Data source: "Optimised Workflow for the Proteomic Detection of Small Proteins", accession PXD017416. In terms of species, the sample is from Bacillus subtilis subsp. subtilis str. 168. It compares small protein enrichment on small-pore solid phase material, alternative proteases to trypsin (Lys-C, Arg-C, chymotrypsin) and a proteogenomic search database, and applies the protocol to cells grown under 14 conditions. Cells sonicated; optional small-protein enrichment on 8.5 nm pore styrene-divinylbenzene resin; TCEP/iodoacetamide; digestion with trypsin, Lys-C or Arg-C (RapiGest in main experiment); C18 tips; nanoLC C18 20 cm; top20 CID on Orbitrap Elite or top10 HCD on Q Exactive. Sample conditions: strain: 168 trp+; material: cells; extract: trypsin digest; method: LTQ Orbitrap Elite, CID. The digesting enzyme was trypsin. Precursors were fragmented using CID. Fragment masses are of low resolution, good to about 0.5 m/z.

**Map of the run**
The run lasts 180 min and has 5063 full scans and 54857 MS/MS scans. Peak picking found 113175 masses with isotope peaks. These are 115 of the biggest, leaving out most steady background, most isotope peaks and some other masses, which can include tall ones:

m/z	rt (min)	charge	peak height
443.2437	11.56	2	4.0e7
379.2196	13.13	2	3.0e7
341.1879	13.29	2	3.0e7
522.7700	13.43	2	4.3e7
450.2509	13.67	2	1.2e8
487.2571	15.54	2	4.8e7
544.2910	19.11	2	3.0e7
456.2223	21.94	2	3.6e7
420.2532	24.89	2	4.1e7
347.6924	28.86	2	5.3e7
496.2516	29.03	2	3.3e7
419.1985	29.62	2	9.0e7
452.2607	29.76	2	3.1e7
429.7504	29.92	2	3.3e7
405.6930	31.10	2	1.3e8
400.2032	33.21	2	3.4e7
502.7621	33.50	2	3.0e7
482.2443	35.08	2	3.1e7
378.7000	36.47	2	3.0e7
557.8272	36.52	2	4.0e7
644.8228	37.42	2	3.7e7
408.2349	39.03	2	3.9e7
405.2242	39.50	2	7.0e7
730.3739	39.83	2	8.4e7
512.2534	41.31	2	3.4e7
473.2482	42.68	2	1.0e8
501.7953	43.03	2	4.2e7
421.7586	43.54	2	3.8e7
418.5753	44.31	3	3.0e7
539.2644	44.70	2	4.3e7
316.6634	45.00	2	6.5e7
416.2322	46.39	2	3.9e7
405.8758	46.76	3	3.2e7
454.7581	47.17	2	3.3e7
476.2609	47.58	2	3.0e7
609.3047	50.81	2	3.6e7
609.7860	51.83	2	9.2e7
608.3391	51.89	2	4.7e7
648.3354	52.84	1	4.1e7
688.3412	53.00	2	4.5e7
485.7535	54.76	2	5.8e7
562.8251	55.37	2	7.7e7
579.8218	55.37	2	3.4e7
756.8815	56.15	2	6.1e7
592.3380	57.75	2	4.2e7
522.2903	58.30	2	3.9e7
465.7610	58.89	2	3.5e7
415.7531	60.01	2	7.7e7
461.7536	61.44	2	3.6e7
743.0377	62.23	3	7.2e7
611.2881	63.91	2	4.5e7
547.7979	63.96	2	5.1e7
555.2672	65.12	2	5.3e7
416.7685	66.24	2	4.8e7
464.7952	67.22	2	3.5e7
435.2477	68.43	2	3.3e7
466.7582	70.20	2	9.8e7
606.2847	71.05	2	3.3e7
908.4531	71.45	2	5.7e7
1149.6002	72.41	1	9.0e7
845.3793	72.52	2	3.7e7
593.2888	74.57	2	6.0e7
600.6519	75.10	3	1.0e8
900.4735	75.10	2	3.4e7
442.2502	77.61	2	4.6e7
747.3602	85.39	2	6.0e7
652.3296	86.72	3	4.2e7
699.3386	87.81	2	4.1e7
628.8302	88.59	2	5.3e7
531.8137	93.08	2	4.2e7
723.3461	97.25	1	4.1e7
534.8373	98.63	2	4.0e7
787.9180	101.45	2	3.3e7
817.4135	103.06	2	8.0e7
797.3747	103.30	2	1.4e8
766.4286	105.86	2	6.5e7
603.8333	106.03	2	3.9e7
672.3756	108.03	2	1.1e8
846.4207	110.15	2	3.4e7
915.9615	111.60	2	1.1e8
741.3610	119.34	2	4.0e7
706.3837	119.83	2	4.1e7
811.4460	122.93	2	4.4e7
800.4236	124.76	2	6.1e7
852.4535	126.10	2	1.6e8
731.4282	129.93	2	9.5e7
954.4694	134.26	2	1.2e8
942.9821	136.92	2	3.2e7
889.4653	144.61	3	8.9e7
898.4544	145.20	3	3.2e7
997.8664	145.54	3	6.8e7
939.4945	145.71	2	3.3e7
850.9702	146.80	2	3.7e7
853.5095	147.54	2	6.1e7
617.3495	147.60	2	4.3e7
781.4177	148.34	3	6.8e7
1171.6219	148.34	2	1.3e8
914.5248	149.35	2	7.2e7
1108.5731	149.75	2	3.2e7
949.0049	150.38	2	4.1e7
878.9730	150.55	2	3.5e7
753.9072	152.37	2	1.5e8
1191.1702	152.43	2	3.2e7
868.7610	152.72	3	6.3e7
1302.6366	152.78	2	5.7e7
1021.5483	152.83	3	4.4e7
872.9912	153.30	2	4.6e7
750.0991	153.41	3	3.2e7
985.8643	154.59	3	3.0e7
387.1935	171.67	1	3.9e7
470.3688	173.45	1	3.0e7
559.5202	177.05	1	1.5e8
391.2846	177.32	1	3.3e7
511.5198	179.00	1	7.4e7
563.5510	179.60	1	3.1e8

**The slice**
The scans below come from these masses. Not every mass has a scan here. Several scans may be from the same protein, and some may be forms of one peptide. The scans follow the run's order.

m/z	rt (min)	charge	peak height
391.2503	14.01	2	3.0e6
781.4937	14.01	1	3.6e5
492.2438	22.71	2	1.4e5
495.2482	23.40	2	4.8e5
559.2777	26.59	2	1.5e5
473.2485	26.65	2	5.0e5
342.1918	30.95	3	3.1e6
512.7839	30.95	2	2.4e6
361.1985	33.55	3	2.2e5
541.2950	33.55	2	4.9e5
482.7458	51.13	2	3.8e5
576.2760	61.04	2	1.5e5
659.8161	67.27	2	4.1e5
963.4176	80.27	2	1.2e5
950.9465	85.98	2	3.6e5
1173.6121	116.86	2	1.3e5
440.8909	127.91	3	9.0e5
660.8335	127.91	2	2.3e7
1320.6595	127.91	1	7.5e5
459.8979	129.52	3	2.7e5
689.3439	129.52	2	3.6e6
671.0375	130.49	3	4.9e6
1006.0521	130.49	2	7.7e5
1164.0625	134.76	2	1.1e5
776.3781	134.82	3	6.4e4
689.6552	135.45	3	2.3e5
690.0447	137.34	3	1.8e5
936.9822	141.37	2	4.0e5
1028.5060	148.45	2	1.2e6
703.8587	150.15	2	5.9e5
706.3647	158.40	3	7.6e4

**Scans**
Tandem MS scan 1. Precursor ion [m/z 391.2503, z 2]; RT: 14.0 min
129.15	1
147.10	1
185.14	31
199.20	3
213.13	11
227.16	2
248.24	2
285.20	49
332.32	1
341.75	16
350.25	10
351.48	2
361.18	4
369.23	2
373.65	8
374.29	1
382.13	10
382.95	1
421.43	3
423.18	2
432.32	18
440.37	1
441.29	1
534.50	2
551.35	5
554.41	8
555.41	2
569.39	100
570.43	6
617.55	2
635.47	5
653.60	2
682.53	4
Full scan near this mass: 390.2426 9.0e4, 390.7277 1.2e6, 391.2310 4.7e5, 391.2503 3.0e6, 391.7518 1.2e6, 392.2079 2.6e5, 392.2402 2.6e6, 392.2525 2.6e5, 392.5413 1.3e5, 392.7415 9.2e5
Peptide: VIHALTK, 99%
Source protein: Transaldolase (tal, P19669)
Fragment ions: {"569.39": "y5", "285.20": "y5^2+", "185.14": "a2", "432.32": "y4", "341.75": "y6^2+", "213.13": "b2", "350.25": "b3", "382.13": "prec-H2O^2+", "570.43": "y5 isotope", "635.47": "b6", "551.35": "y5-H2O", "361.18": "y3", "682.53": "y6", "421.43": "b4", "534.50": "b5", "248.24": "y2"}

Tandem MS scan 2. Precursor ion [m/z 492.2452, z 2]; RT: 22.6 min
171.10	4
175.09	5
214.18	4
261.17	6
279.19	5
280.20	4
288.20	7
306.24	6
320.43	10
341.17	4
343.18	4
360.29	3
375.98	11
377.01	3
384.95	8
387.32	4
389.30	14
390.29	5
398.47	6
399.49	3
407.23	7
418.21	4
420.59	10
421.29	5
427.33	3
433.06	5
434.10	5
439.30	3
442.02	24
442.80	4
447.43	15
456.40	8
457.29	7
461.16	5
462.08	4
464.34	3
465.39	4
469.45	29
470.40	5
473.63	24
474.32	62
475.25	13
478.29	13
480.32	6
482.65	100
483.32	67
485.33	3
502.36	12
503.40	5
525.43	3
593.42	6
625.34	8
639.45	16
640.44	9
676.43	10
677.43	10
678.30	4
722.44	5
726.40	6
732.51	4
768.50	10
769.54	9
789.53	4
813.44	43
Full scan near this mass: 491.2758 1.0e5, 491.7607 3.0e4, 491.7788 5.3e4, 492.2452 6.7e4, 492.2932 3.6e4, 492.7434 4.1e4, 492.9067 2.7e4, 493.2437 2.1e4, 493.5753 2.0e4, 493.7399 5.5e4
Peptide: AVSTFESSR, 99%
Source protein: Regulatory protein RapC (rapC, P94415)
Fragment ions: {"483.32": "prec-H2O^2+", "813.44": "y7", "478.29": "y4", "625.34": "y5", "726.40": "y6", "175.09": "y1", "722.44": "b7", "341.17": "b4-H2O", "171.10": "b2"}

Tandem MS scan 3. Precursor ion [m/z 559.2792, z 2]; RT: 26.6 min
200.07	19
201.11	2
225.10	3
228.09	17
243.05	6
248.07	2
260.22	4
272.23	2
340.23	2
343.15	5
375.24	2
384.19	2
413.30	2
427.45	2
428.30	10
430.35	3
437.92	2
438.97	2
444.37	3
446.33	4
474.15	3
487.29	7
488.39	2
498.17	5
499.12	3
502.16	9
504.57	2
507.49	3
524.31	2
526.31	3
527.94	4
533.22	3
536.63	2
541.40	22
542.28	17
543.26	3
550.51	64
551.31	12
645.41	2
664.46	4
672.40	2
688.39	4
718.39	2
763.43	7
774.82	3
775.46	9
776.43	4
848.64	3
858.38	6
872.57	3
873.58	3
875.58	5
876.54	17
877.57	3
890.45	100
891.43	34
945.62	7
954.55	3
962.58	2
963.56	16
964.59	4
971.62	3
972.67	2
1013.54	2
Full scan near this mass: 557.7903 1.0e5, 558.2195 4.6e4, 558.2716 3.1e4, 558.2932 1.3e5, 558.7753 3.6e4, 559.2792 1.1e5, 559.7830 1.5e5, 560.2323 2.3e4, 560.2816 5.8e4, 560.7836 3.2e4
Peptide: NIDSNQADLK, 99%
Source protein: Regulatory protein RapC (rapC, P94415)
Fragment ions: {"890.45": "y8", "550.51": "prec-H2O^2+", "891.43": "y8 isotope", "200.07": "a2", "228.09": "b2", "428.30": "y4-H2O", "775.46": "y7", "502.16": "y9^2+", "858.38": "b8", "343.15": "b3", "776.43": "y7 isotope", "260.22": "y2", "688.39": "y6", "446.33": "y4", "526.31": "b5-H2O", "430.35": "b4", "375.24": "y3", "672.40": "b6"}

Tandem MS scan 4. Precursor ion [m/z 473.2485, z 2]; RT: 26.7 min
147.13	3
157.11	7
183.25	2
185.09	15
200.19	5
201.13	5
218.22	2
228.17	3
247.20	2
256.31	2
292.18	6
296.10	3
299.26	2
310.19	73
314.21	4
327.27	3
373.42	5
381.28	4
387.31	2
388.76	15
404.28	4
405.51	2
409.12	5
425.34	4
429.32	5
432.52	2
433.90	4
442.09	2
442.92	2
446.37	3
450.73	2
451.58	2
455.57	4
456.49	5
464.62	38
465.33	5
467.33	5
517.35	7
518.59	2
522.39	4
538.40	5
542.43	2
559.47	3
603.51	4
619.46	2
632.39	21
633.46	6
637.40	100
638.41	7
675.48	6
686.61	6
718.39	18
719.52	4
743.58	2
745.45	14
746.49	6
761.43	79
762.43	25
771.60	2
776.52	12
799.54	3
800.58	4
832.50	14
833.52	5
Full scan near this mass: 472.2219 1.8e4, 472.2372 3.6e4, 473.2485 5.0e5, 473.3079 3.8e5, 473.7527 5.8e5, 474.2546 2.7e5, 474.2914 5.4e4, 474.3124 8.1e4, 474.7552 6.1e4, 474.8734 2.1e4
Peptide: LAEDIQEK, 99%
Source protein: UPF0478 protein YtxG (ytxG, P40779)
Fragment ions: {"761.43": "y6", "464.62": "prec-H2O^2+", "762.43": "y6 isotope", "632.39": "y5", "185.09": "b2", "832.50": "y7", "157.11": "a2", "517.35": "y4", "633.46": "y5 isotope", "833.52": "y7 isotope", "429.32": "b4", "404.28": "y3", "314.21": "b3", "147.13": "y1", "799.54": "b7", "542.43": "b5", "387.31": "y3-NH3"}

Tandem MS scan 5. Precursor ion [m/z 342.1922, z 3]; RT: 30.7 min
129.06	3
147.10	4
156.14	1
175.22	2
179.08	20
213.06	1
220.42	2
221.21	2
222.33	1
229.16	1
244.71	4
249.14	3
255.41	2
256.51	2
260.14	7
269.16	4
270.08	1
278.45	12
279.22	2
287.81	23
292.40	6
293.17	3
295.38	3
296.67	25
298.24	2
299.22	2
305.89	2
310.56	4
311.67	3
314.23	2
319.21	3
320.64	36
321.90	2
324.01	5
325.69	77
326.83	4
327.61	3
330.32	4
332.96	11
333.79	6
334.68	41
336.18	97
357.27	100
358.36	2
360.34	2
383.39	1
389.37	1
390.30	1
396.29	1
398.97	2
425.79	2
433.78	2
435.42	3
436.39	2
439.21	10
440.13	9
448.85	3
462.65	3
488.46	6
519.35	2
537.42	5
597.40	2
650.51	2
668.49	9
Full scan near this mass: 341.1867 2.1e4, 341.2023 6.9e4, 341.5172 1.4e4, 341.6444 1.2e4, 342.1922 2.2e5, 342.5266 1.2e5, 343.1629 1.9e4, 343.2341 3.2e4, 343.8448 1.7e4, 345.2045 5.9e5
Peptide: GAHIGTMPLK, 99%
Source protein: Transaldolase (tal, P19669)
Fragment ions: {"357.27": "y3", "336.18": "prec-H2O^3+", "325.69": "b7-H2O^2+", "334.68": "b7^2+", "179.08": "y3^2+", "668.49": "b7", "488.46": "y4", "537.42": "b6", "147.10": "y1", "129.06": "b2", "448.85": "y8^2+", "295.38": "y5^2+", "358.36": "y3 isotope"}

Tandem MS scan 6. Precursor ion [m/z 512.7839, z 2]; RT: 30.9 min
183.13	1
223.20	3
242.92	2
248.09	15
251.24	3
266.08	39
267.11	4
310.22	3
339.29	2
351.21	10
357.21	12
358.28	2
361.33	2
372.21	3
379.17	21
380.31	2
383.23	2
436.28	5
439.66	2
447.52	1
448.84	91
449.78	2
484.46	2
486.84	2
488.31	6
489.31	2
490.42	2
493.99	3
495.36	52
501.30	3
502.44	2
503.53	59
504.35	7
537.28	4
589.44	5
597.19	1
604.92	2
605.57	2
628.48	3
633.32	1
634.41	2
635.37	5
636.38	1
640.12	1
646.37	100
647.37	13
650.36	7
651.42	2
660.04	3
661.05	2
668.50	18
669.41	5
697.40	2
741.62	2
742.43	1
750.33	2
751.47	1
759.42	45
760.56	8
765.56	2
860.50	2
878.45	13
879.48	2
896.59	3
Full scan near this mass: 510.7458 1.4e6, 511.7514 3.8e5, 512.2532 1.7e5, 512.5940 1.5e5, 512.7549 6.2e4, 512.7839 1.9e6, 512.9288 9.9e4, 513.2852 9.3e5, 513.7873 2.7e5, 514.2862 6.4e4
Same neutral mass as scan 5, at another charge and at about the same time. Recurring here: scan 5's b6, b7, y3, y4 and y8^2+.
Peptide: GAHIGTMPLK, 99%
Source protein: Transaldolase (tal, P19669)
Fragment ions: {"646.37": "y6", "448.84": "y8^2+", "503.53": "prec-H2O^2+", "759.42": "y7", "266.08": "b3", "379.17": "b4", "668.50": "b7", "248.09": "b3-H2O", "878.45": "b9", "647.37": "y6 isotope", "357.21": "y3", "351.21": "a4", "760.56": "y7 isotope", "650.36": "b7-H2O", "488.31": "y4", "669.41": "b7 isotope", "436.28": "b5", "589.44": "y5", "537.28": "b6", "896.59": "y8", "484.46": "y9^2+", "489.31": "y4 isotope", "651.42": "b7-H2O isotope", "380.31": "b4 isotope", "358.28": "y3 isotope"}

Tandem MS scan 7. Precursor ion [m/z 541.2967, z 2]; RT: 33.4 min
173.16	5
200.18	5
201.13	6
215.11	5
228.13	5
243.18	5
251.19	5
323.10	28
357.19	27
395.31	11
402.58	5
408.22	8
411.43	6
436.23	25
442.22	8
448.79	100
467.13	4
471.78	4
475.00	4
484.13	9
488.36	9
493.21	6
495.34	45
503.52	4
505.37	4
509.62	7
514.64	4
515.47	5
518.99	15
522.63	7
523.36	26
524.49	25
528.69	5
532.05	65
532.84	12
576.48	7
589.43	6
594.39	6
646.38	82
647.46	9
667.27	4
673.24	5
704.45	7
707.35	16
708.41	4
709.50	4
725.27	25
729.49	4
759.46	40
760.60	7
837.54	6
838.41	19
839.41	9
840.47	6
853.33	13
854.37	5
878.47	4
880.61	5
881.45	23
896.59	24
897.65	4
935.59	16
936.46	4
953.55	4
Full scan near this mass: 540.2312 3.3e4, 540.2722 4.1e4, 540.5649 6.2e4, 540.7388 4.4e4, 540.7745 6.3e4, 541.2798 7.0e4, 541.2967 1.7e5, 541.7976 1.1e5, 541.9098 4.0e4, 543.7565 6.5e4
Relative to scan 5, the neutral mass is about 57.02 Da heavier. The peaks in common include scan 5's y3, y4 and y8^2+. Shifted by that mass: that scan's b6 to 594.39, b7 to 725.27.
Peptide: (cam)-GAHIGTMPLK, 85%
Source protein: Transaldolase (tal, P19669)
Fragment ions: {"448.79": "y8^2+", "646.38": "y6", "532.05": "prec-H2O^2+", "759.46": "y7", "323.10": "b3", "357.19": "y3", "436.23": "b4", "725.27": "b7", "896.59": "y8", "935.59": "b9", "707.35": "b7-H2O", "647.46": "y6 isotope", "488.36": "y4", "408.22": "a4", "760.60": "y7 isotope", "493.21": "b5", "594.39": "b6", "589.43": "y5", "243.18": "y2-NH3", "897.65": "y8 isotope", "936.46": "b9 isotope", "708.41": "b7-H2O isotope", "878.47": "y8-H2O"}

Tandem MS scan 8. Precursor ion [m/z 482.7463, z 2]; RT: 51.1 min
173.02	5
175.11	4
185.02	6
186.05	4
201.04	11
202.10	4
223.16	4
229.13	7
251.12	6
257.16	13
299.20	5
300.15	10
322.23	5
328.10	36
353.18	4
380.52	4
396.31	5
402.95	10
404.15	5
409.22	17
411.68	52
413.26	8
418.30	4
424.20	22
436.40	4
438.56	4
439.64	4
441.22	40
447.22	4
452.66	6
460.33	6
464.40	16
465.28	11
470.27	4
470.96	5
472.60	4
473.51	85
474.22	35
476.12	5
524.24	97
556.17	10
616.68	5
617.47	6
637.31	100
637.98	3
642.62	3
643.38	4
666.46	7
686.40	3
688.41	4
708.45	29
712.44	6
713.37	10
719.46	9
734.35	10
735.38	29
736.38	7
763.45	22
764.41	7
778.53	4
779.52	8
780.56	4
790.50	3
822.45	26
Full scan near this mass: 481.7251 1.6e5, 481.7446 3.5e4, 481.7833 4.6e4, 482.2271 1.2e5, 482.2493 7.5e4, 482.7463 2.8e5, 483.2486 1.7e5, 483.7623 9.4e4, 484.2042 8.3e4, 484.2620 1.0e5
Peptide: AANALDSFR, 99%
Source protein: ATP-dependent DNA helicase PcrA (pcrA, O34580)
Fragment ions: {"637.31": "y5", "524.24": "y4", "473.51": "prec-H2O^2+", "411.68": "y7^2+", "441.22": "b5", "328.10": "b4", "708.45": "y6", "822.45": "y7", "424.20": "b5-NH3", "409.22": "y3", "257.16": "b3", "300.15": "a4", "556.17": "b6", "413.26": "a5", "229.13": "a3", "322.23": "y2", "447.22": "y8^2+", "643.38": "b7", "175.11": "y1", "790.50": "b8"}

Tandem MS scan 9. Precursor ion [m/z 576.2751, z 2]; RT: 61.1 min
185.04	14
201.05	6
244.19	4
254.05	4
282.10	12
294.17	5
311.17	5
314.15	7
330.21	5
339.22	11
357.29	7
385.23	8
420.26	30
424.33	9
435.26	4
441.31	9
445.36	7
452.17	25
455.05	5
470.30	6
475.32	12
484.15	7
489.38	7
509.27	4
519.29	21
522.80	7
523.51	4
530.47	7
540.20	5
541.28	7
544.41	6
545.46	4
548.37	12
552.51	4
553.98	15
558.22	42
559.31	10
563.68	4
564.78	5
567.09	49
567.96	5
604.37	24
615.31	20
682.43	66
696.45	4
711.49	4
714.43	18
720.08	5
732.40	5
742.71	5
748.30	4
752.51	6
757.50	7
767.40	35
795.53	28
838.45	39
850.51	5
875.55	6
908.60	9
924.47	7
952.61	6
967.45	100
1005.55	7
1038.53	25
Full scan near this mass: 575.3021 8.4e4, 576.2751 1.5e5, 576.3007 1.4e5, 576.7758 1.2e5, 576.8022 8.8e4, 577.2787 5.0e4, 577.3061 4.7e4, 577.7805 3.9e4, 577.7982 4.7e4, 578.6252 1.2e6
Peptide: IAEAYYYMK, 99%
Source protein: Regulatory protein RapC (rapC, P94415)
Fragment ions: {"967.45": "y7", "567.09": "prec-H2O^2+", "838.45": "y6", "767.40": "y5", "1038.53": "y8", "604.37": "y4", "185.04": "b2", "548.37": "b5", "475.32": "y7-H2O^2+", "441.31": "y3", "424.33": "y3-NH3", "385.23": "b4", "357.29": "a4", "1005.55": "b8", "314.15": "b3", "711.49": "b6"}

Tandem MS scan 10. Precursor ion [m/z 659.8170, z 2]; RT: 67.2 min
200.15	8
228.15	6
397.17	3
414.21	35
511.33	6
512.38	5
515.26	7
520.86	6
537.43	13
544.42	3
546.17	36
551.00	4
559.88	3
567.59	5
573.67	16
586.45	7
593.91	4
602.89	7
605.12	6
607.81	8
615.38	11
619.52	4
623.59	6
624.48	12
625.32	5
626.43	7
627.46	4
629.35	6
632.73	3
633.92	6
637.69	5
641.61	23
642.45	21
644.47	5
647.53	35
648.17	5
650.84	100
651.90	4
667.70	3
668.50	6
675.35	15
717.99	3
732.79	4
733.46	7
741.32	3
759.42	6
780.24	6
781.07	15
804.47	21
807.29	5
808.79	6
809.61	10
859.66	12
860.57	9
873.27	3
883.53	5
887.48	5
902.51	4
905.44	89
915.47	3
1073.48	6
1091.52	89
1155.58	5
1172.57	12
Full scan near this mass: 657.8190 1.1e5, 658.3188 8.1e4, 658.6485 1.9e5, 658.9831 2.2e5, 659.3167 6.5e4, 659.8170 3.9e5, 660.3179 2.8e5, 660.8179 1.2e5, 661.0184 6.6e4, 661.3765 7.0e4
Peptide: NLWTENDEGIK, 99%
Source protein: ATP-dependent DNA helicase PcrA (pcrA, O34580)
Fragment ions: {"650.84": "prec-H2O^2+", "905.44": "y8", "1091.52": "y9", "546.17": "y9^2+", "414.21": "b3", "804.47": "y7", "675.35": "y6", "537.43": "y9-H2O^2+", "1172.57": "b10", "200.15": "a2", "515.26": "b4", "626.43": "b5-H2O", "602.89": "y10^2+", "1073.48": "y9-H2O", "228.15": "b2", "1155.58": "b10-NH3", "887.48": "y8-H2O", "741.32": "b6-NH3", "397.17": "b3-NH3", "873.27": "b7"}

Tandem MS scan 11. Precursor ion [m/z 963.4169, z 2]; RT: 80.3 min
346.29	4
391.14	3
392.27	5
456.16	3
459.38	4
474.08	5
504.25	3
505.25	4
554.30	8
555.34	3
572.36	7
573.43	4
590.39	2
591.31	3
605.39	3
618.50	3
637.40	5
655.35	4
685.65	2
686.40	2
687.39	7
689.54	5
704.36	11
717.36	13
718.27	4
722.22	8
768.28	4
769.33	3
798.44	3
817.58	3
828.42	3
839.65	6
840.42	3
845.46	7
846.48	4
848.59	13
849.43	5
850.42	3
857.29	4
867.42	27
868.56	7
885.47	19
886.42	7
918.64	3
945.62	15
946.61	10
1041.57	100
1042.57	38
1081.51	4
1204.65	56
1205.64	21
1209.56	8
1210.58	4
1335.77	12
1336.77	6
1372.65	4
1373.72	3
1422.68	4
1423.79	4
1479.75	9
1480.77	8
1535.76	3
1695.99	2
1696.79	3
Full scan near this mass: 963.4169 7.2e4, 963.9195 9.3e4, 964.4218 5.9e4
Peptide: MVSEGSMYPVQYYDEK, 99%
Source protein: Uncharacterized protein YbyB (ybyB, O31441)
Fragment ions: {"1041.57": "y8", "1204.65": "y9", "1042.57": "y8 isotope", "867.42": "b8-H2O", "1205.64": "y9 isotope", "885.47": "b8", "717.36": "y5", "848.59": "y14^2+", "1335.77": "y10", "704.36": "b7-H2O", "1479.75": "y12", "554.30": "y4", "1209.56": "b11", "1480.77": "y12 isotope", "722.22": "b7", "886.42": "b8 isotope", "845.46": "y6", "868.56": "b8-H2O isotope", "1336.77": "y10 isotope", "1422.68": "y11", "1081.51": "b10", "846.48": "y6 isotope", "1423.79": "y11 isotope", "1372.65": "b12", "718.27": "y5 isotope", "1210.58": "b11 isotope", "1535.76": "b13", "555.34": "y4 isotope", "1373.72": "b12 isotope", "504.25": "b5", "828.42": "y6-NH3", "391.14": "y3", "591.31": "b6"}

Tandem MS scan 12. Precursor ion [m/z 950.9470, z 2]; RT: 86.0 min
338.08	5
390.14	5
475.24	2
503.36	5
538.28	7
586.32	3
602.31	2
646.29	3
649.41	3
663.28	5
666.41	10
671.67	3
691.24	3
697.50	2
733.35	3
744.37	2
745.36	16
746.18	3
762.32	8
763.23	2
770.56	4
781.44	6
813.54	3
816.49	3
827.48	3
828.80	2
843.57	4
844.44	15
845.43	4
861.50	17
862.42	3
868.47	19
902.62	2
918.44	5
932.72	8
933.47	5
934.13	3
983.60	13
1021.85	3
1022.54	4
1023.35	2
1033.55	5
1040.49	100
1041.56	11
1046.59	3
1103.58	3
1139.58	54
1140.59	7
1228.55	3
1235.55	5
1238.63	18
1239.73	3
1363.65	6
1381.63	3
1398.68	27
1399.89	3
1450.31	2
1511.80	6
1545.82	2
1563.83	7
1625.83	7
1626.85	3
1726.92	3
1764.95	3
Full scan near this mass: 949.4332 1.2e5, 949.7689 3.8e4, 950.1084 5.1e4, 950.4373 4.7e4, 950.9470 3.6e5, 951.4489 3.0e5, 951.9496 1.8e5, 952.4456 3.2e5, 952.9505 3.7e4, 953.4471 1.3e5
Peptide: FQNLC(cam)VVGDSDQSIYR, 99%
Source protein: ATP-dependent DNA helicase PcrA (pcrA, O34580)
Fragment ions: {"1040.49": "y9", "1139.58": "y10", "1398.68": "y12", "868.47": "y7", "1238.63": "y11", "861.50": "b7", "745.36": "b6-NH3", "844.44": "b7-NH3", "983.60": "y8", "1041.56": "y9 isotope", "666.41": "y5", "762.32": "b6", "1140.59": "y10 isotope", "1563.83": "b14", "538.28": "y4", "1625.83": "y14", "1511.80": "y13", "781.44": "y6", "1363.65": "b12", "918.44": "b8", "1033.55": "b9", "1235.55": "b11", "663.28": "b5", "390.14": "b3", "503.36": "b4", "1022.54": "y9-H2O", "843.57": "b7-H2O", "845.43": "b7-NH3 isotope", "1239.73": "y11 isotope", "1726.92": "b15", "646.29": "b5-NH3", "1626.85": "y14 isotope", "862.42": "b7 isotope", "1381.63": "y12-NH3", "813.54": "y14^2+", "649.41": "y5-NH3", "746.18": "b6-NH3 isotope", "1103.58": "b10-NH3", "475.24": "a4", "744.37": "b6-H2O", "763.23": "b6 isotope", "1545.82": "b14-H2O", "1023.35": "y9-H2O isotope"}

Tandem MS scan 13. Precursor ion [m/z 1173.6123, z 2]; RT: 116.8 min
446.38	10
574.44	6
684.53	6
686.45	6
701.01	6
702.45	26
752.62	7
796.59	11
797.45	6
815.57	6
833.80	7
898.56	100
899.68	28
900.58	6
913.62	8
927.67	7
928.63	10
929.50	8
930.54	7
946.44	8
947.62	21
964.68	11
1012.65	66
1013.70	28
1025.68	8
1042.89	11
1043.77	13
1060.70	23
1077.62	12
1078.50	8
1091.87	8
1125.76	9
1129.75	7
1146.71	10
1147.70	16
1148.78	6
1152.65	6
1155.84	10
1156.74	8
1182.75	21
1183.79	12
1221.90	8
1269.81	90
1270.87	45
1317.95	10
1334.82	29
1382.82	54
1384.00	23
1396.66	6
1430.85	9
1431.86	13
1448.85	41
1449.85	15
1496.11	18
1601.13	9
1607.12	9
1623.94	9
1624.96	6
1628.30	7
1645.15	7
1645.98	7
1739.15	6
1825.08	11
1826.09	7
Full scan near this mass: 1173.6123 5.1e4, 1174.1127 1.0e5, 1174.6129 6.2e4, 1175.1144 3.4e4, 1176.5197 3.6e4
Peptide: MNYISNQLLSGLNPVQQEAVK, 99%
Source protein: ATP-dependent DNA helicase PcrA (pcrA, O34580)
Fragment ions: {"898.56": "y8", "1269.81": "y12", "1012.65": "y9", "1382.82": "y13", "1270.87": "y12 isotope", "1448.85": "b13", "1334.82": "b12", "1013.70": "y9 isotope", "899.68": "y8 isotope", "702.45": "y6", "1060.70": "b9-NH3", "1384.00": "y13 isotope", "947.62": "b8-NH3", "1182.75": "y11", "1496.11": "y14", "1147.70": "b10-NH3", "1449.85": "b13 isotope", "1431.86": "b13-NH3", "1183.79": "y11 isotope", "1077.62": "b9", "964.68": "b8", "1825.08": "y17", "446.38": "y4", "1146.71": "b10-H2O", "1430.85": "b13-H2O", "1125.76": "y10", "1623.94": "y15", "1078.50": "b9 isotope", "946.44": "b8-H2O", "1826.09": "y17 isotope", "1624.96": "y15 isotope", "574.44": "y5", "684.53": "y6-H2O", "1148.78": "b10-NH3 isotope"}

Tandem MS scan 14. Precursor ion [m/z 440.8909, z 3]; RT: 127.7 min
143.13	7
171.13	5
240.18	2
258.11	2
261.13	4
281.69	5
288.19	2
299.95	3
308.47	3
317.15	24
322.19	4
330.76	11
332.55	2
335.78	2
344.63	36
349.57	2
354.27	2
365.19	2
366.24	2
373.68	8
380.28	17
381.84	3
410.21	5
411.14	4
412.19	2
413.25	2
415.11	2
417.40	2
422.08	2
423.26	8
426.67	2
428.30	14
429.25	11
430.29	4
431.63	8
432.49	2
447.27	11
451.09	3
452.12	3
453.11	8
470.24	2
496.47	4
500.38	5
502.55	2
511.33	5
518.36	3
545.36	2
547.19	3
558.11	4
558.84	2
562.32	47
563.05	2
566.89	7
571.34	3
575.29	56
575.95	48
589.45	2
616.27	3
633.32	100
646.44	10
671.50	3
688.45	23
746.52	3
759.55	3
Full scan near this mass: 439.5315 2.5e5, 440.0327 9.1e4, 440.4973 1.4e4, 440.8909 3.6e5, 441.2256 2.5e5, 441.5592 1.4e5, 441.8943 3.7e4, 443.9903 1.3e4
Peptide: GIEQFLADWNK, 99%
Source protein: Transaldolase (tal, P19669)
Fragment ions: {"633.32": "y5", "575.29": "b5", "575.95": "y9^2+", "562.32": "y4", "344.63": "b6^2+", "317.15": "y5^2+", "688.45": "b6", "380.28": "b7^2+", "428.30": "b4", "447.27": "y3", "373.68": "y6^2+", "143.13": "a2", "171.13": "b2", "410.21": "b4-H2O", "511.33": "y8^2+", "261.13": "y2", "759.55": "b7", "746.52": "y6"}

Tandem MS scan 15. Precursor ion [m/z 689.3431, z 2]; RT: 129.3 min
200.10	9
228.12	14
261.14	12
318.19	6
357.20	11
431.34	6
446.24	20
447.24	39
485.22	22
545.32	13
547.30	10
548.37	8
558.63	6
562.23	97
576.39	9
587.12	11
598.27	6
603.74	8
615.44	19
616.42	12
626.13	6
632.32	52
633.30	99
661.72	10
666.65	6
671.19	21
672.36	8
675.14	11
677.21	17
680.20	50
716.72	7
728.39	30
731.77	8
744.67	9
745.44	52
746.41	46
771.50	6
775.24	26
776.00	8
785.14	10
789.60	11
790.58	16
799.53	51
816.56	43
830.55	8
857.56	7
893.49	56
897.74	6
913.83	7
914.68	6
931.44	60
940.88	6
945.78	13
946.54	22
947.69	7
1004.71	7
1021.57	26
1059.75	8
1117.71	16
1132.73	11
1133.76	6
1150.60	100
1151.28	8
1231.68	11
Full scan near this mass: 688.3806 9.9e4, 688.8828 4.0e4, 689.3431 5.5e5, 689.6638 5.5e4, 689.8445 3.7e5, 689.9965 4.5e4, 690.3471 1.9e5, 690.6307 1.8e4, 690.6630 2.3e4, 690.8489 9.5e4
Relative to scan 14, the neutral mass is about 57.02 Da heavier. The peaks in common include that scan's y2, y3, y4, y5 and y6. Shifted by that mass: scan 14's b2 to 228.12, b4 to 485.22, b5 to 632.32, b6 to 745.44, b7 to 816.56.
Peptide: (cam)-GIEQFLADWNK, 75%
Source protein: Transaldolase (tal, P19669), if the peptide is right
Fragment ions: {"1150.60": "y9", "633.30": "y5", "562.23": "y4", "931.44": "b8", "893.49": "y7", "745.44": "b6", "632.32": "b5", "680.20": "prec-H2O^2+", "746.41": "y6", "816.56": "b7", "447.24": "y3", "728.39": "b6-NH3 or y6-H2O", "1021.57": "y8", "485.22": "b4", "228.12": "b2", "545.32": "y4-NH3", "261.14": "y2", "357.20": "b3", "1231.68": "b10", "200.10": "a2"}

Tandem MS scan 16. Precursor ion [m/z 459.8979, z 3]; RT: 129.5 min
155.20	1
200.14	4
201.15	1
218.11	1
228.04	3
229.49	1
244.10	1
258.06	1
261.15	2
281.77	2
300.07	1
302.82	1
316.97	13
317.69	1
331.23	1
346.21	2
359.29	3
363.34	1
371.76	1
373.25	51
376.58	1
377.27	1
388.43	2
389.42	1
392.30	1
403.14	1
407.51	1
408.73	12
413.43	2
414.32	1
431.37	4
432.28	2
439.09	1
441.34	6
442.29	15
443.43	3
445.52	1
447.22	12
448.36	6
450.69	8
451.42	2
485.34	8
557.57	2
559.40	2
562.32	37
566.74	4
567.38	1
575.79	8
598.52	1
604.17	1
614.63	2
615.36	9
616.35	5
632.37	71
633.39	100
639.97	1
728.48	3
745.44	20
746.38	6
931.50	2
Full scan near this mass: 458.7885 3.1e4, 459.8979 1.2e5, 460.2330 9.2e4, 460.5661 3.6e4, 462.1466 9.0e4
Compared with scan 14, this peptide measures about 57.02 Da heavier. The peaks in common include that scan's y3, y4, y5 and y9^2+. Moved by the same mass, divided by the ion's charge: scan 14's b2 to 228.04, b4 to 485.34, b6 to 745.44, b6^2+ to 373.25, b7^2+ to 408.73.
Peptide: (cam)-GIEQFLADWNK, 75%
Source protein: Transaldolase (tal, P19669), if the peptide is right
Fragment ions: {"633.39": "y5", "632.37": "b5 or y10^2+", "373.25": "b6^2+", "562.32": "y4", "745.44": "b6", "316.97": "b5^2+", "447.22": "y3", "408.73": "b7^2+", "615.36": "y5-H2O or b5-NH3", "485.34": "b4", "575.79": "y9^2+", "200.14": "a2", "566.74": "y9-H2O^2+", "228.04": "b2", "281.77": "y4^2+"}

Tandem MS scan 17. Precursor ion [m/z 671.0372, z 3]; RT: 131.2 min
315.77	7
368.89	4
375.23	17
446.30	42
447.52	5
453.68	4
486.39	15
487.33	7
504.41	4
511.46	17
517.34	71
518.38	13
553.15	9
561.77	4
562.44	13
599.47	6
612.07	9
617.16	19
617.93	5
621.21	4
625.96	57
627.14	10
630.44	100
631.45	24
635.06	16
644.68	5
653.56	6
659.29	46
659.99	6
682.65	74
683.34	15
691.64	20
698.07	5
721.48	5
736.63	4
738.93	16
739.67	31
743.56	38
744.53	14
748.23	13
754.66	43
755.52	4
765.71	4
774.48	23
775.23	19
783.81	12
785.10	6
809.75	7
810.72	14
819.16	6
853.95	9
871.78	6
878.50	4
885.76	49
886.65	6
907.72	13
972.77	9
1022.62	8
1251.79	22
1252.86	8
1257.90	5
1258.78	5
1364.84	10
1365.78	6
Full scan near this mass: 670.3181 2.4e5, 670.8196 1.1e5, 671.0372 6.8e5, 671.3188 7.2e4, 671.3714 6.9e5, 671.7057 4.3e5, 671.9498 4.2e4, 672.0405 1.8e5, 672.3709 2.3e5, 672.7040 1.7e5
Peptide: QIFDIHGLDTQIIAASIR, 99%
Source protein: Transaldolase (tal, P19669)
Fragment ions: {"630.44": "y6", "682.65": "b12-H2O^2+", "517.34": "y5", "625.96": "b11-H2O^2+", "885.76": "y16^2+", "754.66": "y14^2+", "446.30": "y4", "743.56": "y7", "631.45": "y6 isotope", "774.48": "b14-H2O^2+", "691.64": "b12^2+", "375.23": "y3", "511.46": "b9-H2O^2+", "635.06": "b11^2+", "738.93": "b13-H2O^2+", "744.53": "y7 isotope", "518.38": "y5 isotope", "748.23": "b13^2+", "783.81": "b14^2+", "315.77": "y6^2+", "819.16": "b15^2+", "698.07": "y13^2+", "504.41": "b4", "561.77": "b10-H2O^2+"}

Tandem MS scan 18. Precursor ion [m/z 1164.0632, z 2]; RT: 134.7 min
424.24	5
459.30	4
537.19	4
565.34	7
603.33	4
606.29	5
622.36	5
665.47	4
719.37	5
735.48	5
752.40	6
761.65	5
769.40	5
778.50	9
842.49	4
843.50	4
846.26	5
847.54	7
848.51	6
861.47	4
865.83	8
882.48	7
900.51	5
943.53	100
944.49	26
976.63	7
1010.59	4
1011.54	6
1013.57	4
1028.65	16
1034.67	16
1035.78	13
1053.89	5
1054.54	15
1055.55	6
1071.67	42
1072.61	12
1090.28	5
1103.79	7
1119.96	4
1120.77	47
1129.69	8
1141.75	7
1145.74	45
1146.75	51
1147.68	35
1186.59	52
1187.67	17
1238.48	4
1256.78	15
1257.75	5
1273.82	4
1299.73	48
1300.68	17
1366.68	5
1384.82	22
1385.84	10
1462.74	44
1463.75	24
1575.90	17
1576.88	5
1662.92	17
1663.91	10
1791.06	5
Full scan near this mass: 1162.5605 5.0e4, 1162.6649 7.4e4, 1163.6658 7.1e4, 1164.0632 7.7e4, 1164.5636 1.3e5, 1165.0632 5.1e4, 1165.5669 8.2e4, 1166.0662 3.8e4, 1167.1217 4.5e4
Peptide: FEFLQSLYLDQPNEEGIER, 99%
Source protein: Regulatory protein RapC (rapC, P94415)
Fragment ions: {"943.53": "y8", "1186.59": "y10", "1299.73": "y11", "1462.74": "y12", "1071.67": "y9", "944.49": "y8 isotope", "1463.75": "y12 isotope", "1384.82": "b11", "1662.92": "y14", "1300.68": "y11 isotope", "1187.67": "y10 isotope", "1575.90": "y13", "1028.65": "b8", "1256.78": "b10", "1054.54": "y9-NH3", "1072.61": "y9 isotope", "1385.84": "b11 isotope", "1663.91": "y14 isotope", "847.54": "b7-H2O", "1141.75": "b9", "1011.54": "b8-NH3", "752.40": "b6", "1055.55": "y9-NH3 isotope", "424.24": "b3", "1257.75": "b10 isotope", "1791.06": "y15", "1576.88": "y13 isotope", "735.48": "b6-NH3", "1010.59": "b8-H2O", "665.47": "b5", "603.33": "y5"}

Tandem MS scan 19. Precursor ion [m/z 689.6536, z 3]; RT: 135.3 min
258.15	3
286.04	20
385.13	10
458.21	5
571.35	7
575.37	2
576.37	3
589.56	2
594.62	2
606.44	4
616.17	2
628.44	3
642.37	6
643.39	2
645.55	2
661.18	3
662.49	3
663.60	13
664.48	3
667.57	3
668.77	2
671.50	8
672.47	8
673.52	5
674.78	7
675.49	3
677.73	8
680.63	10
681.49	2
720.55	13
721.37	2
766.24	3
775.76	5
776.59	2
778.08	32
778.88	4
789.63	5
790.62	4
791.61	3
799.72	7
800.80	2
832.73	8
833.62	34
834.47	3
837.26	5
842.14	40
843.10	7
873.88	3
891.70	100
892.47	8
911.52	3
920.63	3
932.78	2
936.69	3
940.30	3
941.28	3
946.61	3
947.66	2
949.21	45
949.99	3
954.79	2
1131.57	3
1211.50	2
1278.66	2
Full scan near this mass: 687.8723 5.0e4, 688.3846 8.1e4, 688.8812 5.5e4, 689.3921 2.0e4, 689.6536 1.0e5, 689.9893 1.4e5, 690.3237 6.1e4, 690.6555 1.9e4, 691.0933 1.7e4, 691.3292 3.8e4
Peptide: no confident match

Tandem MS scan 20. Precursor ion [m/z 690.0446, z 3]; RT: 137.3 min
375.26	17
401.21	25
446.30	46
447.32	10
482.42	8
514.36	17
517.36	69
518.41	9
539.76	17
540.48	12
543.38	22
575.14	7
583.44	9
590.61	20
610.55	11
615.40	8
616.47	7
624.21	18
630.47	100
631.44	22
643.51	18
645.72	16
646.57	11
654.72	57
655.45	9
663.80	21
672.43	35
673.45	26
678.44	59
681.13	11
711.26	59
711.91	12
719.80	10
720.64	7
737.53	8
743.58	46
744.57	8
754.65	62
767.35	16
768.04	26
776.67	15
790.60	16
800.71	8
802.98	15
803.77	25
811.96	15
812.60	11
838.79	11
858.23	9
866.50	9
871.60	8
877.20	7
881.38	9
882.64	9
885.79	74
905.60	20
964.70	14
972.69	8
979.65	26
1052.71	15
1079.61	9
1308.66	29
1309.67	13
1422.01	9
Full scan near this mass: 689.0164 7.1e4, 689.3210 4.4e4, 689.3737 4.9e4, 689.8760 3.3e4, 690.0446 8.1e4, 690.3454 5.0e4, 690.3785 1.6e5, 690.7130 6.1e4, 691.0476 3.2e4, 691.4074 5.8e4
Compared with scan 17, this peptide measures about 57.02 Da heavier. Shared peaks include scan 17's y3, y5, y6, y7, y14^2+ and y16^2+. Moved by the same mass, divided by the ion's charge: that scan's b12^2+ to 719.80, b13^2+ to 776.67.
Peptide: (cam)-QIFDIHGLDTQIIAASIR, 50%
Source protein: Transaldolase (tal, P19669), if the peptide is right
Fragment ions: {"630.47": "y6", "885.79": "y16^2+", "517.36": "y5", "754.65": "y14^2+", "446.30": "y4 or b3", "743.58": "y7", "631.44": "y6 isotope", "543.38": "b4-H2O", "375.26": "y3", "802.98": "b14-H2O^2+ or y15-H2O^2+", "811.96": "y15^2+ or b14^2+", "776.67": "b13^2+", "719.80": "b12^2+", "1079.61": "b9-NH3", "518.41": "y5 isotope", "972.69": "y9", "744.57": "y7 isotope", "871.60": "y8"}

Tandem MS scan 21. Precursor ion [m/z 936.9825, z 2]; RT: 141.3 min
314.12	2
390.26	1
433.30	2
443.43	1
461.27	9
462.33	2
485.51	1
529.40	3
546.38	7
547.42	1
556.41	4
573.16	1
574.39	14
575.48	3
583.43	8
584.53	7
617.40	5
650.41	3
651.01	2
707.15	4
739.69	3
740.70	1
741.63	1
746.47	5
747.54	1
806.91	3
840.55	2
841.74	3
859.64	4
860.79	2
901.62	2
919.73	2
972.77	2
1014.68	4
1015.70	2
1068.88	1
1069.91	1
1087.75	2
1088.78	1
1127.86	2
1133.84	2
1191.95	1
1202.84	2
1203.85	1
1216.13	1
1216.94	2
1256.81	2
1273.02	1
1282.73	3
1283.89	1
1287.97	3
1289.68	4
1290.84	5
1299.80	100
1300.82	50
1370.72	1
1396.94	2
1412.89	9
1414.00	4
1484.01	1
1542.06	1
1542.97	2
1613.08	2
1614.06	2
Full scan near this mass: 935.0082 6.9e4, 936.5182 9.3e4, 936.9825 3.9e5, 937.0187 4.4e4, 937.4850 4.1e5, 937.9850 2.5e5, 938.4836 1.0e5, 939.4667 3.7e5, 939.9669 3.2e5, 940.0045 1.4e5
Peptide: FIAEIPDDLLENLNEK, 99%
Source protein: ATP-dependent DNA helicase PcrA (pcrA, O34580)
Fragment ions: {"1299.80": "y11", "1300.82": "y11 isotope", "574.39": "b5", "461.27": "b4", "1412.89": "y12", "546.38": "a5", "746.47": "y6", "617.40": "y5", "1414.00": "y12 isotope", "707.15": "y12^2+", "556.41": "b5-H2O", "859.64": "y7", "1014.68": "b9", "650.41": "y11^2+", "1282.73": "y11-NH3", "575.48": "b5 isotope", "1256.81": "b11", "1614.06": "y14 isotope", "433.30": "a4", "1613.08": "y14", "314.12": "b3-H2O", "860.79": "y7 isotope", "1087.75": "y9", "462.33": "b4 isotope", "1015.70": "b9 isotope", "1088.78": "y9 isotope", "747.54": "y6 isotope", "1283.89": "y11-NH3 isotope"}

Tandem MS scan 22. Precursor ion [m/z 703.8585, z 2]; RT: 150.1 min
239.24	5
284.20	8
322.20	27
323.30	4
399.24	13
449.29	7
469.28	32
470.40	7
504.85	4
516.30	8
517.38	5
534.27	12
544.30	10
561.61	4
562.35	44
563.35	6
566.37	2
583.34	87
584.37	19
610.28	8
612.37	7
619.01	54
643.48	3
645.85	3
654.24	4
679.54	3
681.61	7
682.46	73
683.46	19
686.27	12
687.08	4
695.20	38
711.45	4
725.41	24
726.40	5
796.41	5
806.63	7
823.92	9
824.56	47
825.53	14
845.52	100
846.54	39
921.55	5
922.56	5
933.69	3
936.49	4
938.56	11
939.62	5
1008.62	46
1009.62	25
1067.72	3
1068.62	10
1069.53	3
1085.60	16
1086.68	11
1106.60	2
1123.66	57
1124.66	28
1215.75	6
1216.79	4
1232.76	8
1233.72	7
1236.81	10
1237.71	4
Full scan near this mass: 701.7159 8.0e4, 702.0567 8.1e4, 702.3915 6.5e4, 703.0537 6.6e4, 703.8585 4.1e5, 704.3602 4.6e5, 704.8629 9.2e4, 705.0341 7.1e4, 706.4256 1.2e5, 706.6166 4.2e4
Peptide: GLLDYYVNFFR, 99%
Source protein: Regulatory protein RapC (rapC, P94415)
Fragment ions: {"845.52": "y6", "583.34": "y4", "682.46": "y5", "1123.66": "y8", "619.01": "y9^2+", "824.56": "b7", "1008.62": "y7", "562.35": "b5", "846.54": "y6 isotope", "695.20": "prec-H2O^2+", "469.28": "y3", "1124.66": "y8 isotope", "322.20": "y2", "1009.62": "y7 isotope", "725.41": "b6", "683.46": "y5 isotope", "584.37": "y4 isotope", "1085.60": "b9", "825.53": "b7 isotope", "399.24": "b4", "1086.68": "b9 isotope", "938.56": "b8", "544.30": "b5-H2O", "1236.81": "y9", "1068.62": "b9-NH3", "1232.76": "b10", "284.20": "b3", "470.40": "y3 isotope", "1233.72": "b10 isotope", "563.35": "b5 isotope", "1215.75": "b10-NH3", "921.55": "b8-NH3", "939.62": "b8 isotope", "726.40": "b6 isotope", "1237.71": "y9 isotope", "504.85": "y7^2+", "1216.79": "b10-NH3 isotope", "1069.53": "b9-NH3 isotope", "1067.72": "b9-H2O", "566.37": "y4-NH3", "1106.60": "y8-NH3"}

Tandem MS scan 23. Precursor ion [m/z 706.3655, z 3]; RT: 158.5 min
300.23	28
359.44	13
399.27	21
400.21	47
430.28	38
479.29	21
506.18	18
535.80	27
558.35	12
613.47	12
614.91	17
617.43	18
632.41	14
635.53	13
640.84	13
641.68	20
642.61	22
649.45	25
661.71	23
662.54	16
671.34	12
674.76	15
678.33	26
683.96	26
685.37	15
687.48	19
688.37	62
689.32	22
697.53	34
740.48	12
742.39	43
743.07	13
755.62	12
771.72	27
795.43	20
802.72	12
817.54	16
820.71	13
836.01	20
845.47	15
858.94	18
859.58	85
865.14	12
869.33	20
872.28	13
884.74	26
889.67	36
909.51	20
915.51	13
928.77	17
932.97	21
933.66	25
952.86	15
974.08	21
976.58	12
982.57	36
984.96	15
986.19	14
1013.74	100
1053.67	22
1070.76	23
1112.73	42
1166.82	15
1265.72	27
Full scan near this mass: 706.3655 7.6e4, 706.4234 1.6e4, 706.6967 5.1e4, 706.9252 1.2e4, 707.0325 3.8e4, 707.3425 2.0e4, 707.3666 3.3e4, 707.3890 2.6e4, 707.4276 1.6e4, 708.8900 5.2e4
Peptide: GLEFPVVFLMGLEEGVFPH, 99%
Source protein: ATP-dependent DNA helicase PcrA (pcrA, O34580)
Fragment ions: {"859.58": "b16^2+", "688.37": "y12^2+", "400.21": "y3", "742.39": "b7", "889.67": "b8", "300.23": "b3", "974.08": "y17^2+", "932.97": "b17^2+", "836.01": "y15^2+", "909.51": "y16^2+ or y8-H2O", "614.91": "y11^2+", "685.37": "y6", "558.35": "y10^2+ or b10-H2O^2+"}

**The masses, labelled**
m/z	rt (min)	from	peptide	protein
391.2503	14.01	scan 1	VIHALTK	tal
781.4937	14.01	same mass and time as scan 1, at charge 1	VIHALTK	tal
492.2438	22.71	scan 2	AVSTFESSR	rapC
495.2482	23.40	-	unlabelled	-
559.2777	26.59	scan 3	NIDSNQADLK	rapC
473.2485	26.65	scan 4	LAEDIQEK	ytxG
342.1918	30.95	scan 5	GAHIGTMPLK	tal
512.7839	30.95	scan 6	GAHIGTMPLK	tal
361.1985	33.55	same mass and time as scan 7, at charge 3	(cam)-GAHIGTMPLK	tal
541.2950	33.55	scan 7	(cam)-GAHIGTMPLK	tal
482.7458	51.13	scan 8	AANALDSFR	pcrA
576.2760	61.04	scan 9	IAEAYYYMK	rapC
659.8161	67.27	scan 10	NLWTENDEGIK	pcrA
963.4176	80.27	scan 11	MVSEGSMYPVQYYDEK	ybyB
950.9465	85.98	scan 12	FQNLC(cam)VVGDSDQSIYR	pcrA
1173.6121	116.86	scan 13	MNYISNQLLSGLNPVQQEAVK	pcrA
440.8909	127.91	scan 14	GIEQFLADWNK	tal
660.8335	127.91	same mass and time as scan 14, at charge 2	GIEQFLADWNK	tal
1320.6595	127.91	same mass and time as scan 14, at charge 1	GIEQFLADWNK	tal
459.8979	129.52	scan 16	(cam)-GIEQFLADWNK (uncertain)	tal, if the peptide is right
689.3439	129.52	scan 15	(cam)-GIEQFLADWNK (uncertain)	tal, if the peptide is right
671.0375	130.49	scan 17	QIFDIHGLDTQIIAASIR	tal
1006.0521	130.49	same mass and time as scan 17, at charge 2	QIFDIHGLDTQIIAASIR	tal
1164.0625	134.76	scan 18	FEFLQSLYLDQPNEEGIER	rapC
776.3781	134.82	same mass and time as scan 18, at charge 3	FEFLQSLYLDQPNEEGIER	rapC
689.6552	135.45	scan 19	unlabelled	-
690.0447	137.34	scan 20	(cam)-QIFDIHGLDTQIIAASIR (uncertain)	tal, if the peptide is right
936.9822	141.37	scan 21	FIAEIPDDLLENLNEK	pcrA
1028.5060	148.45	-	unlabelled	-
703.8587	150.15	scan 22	GLLDYYVNFFR	rapC
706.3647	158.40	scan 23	GLEFPVVFLMGLEEGVFPH	pcrA

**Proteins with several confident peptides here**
- Scans 1, 5, 6, 7, 14 and 17: 4 peptides of Transaldolase (tal, P19669). These scans cover residues 150-167, 179-195 and 202-212 of its 212 residues. Scans 15, 16 and 20 may belong here too.
- Scans 2, 3, 9, 18 and 22: 5 peptides of Regulatory protein RapC (rapC, P94415). These scans cover residues 88-108, 148-156, 249-257 and 305-323 of its 382 residues.
- Scans 8, 10, 12, 13, 21 and 23: 6 peptides of ATP-dependent DNA helicase PcrA (pcrA, O34580). These scans cover residues 1-21, 243-258, 310-320, 457-465, 570-588 and 638-653 of its 739 residues.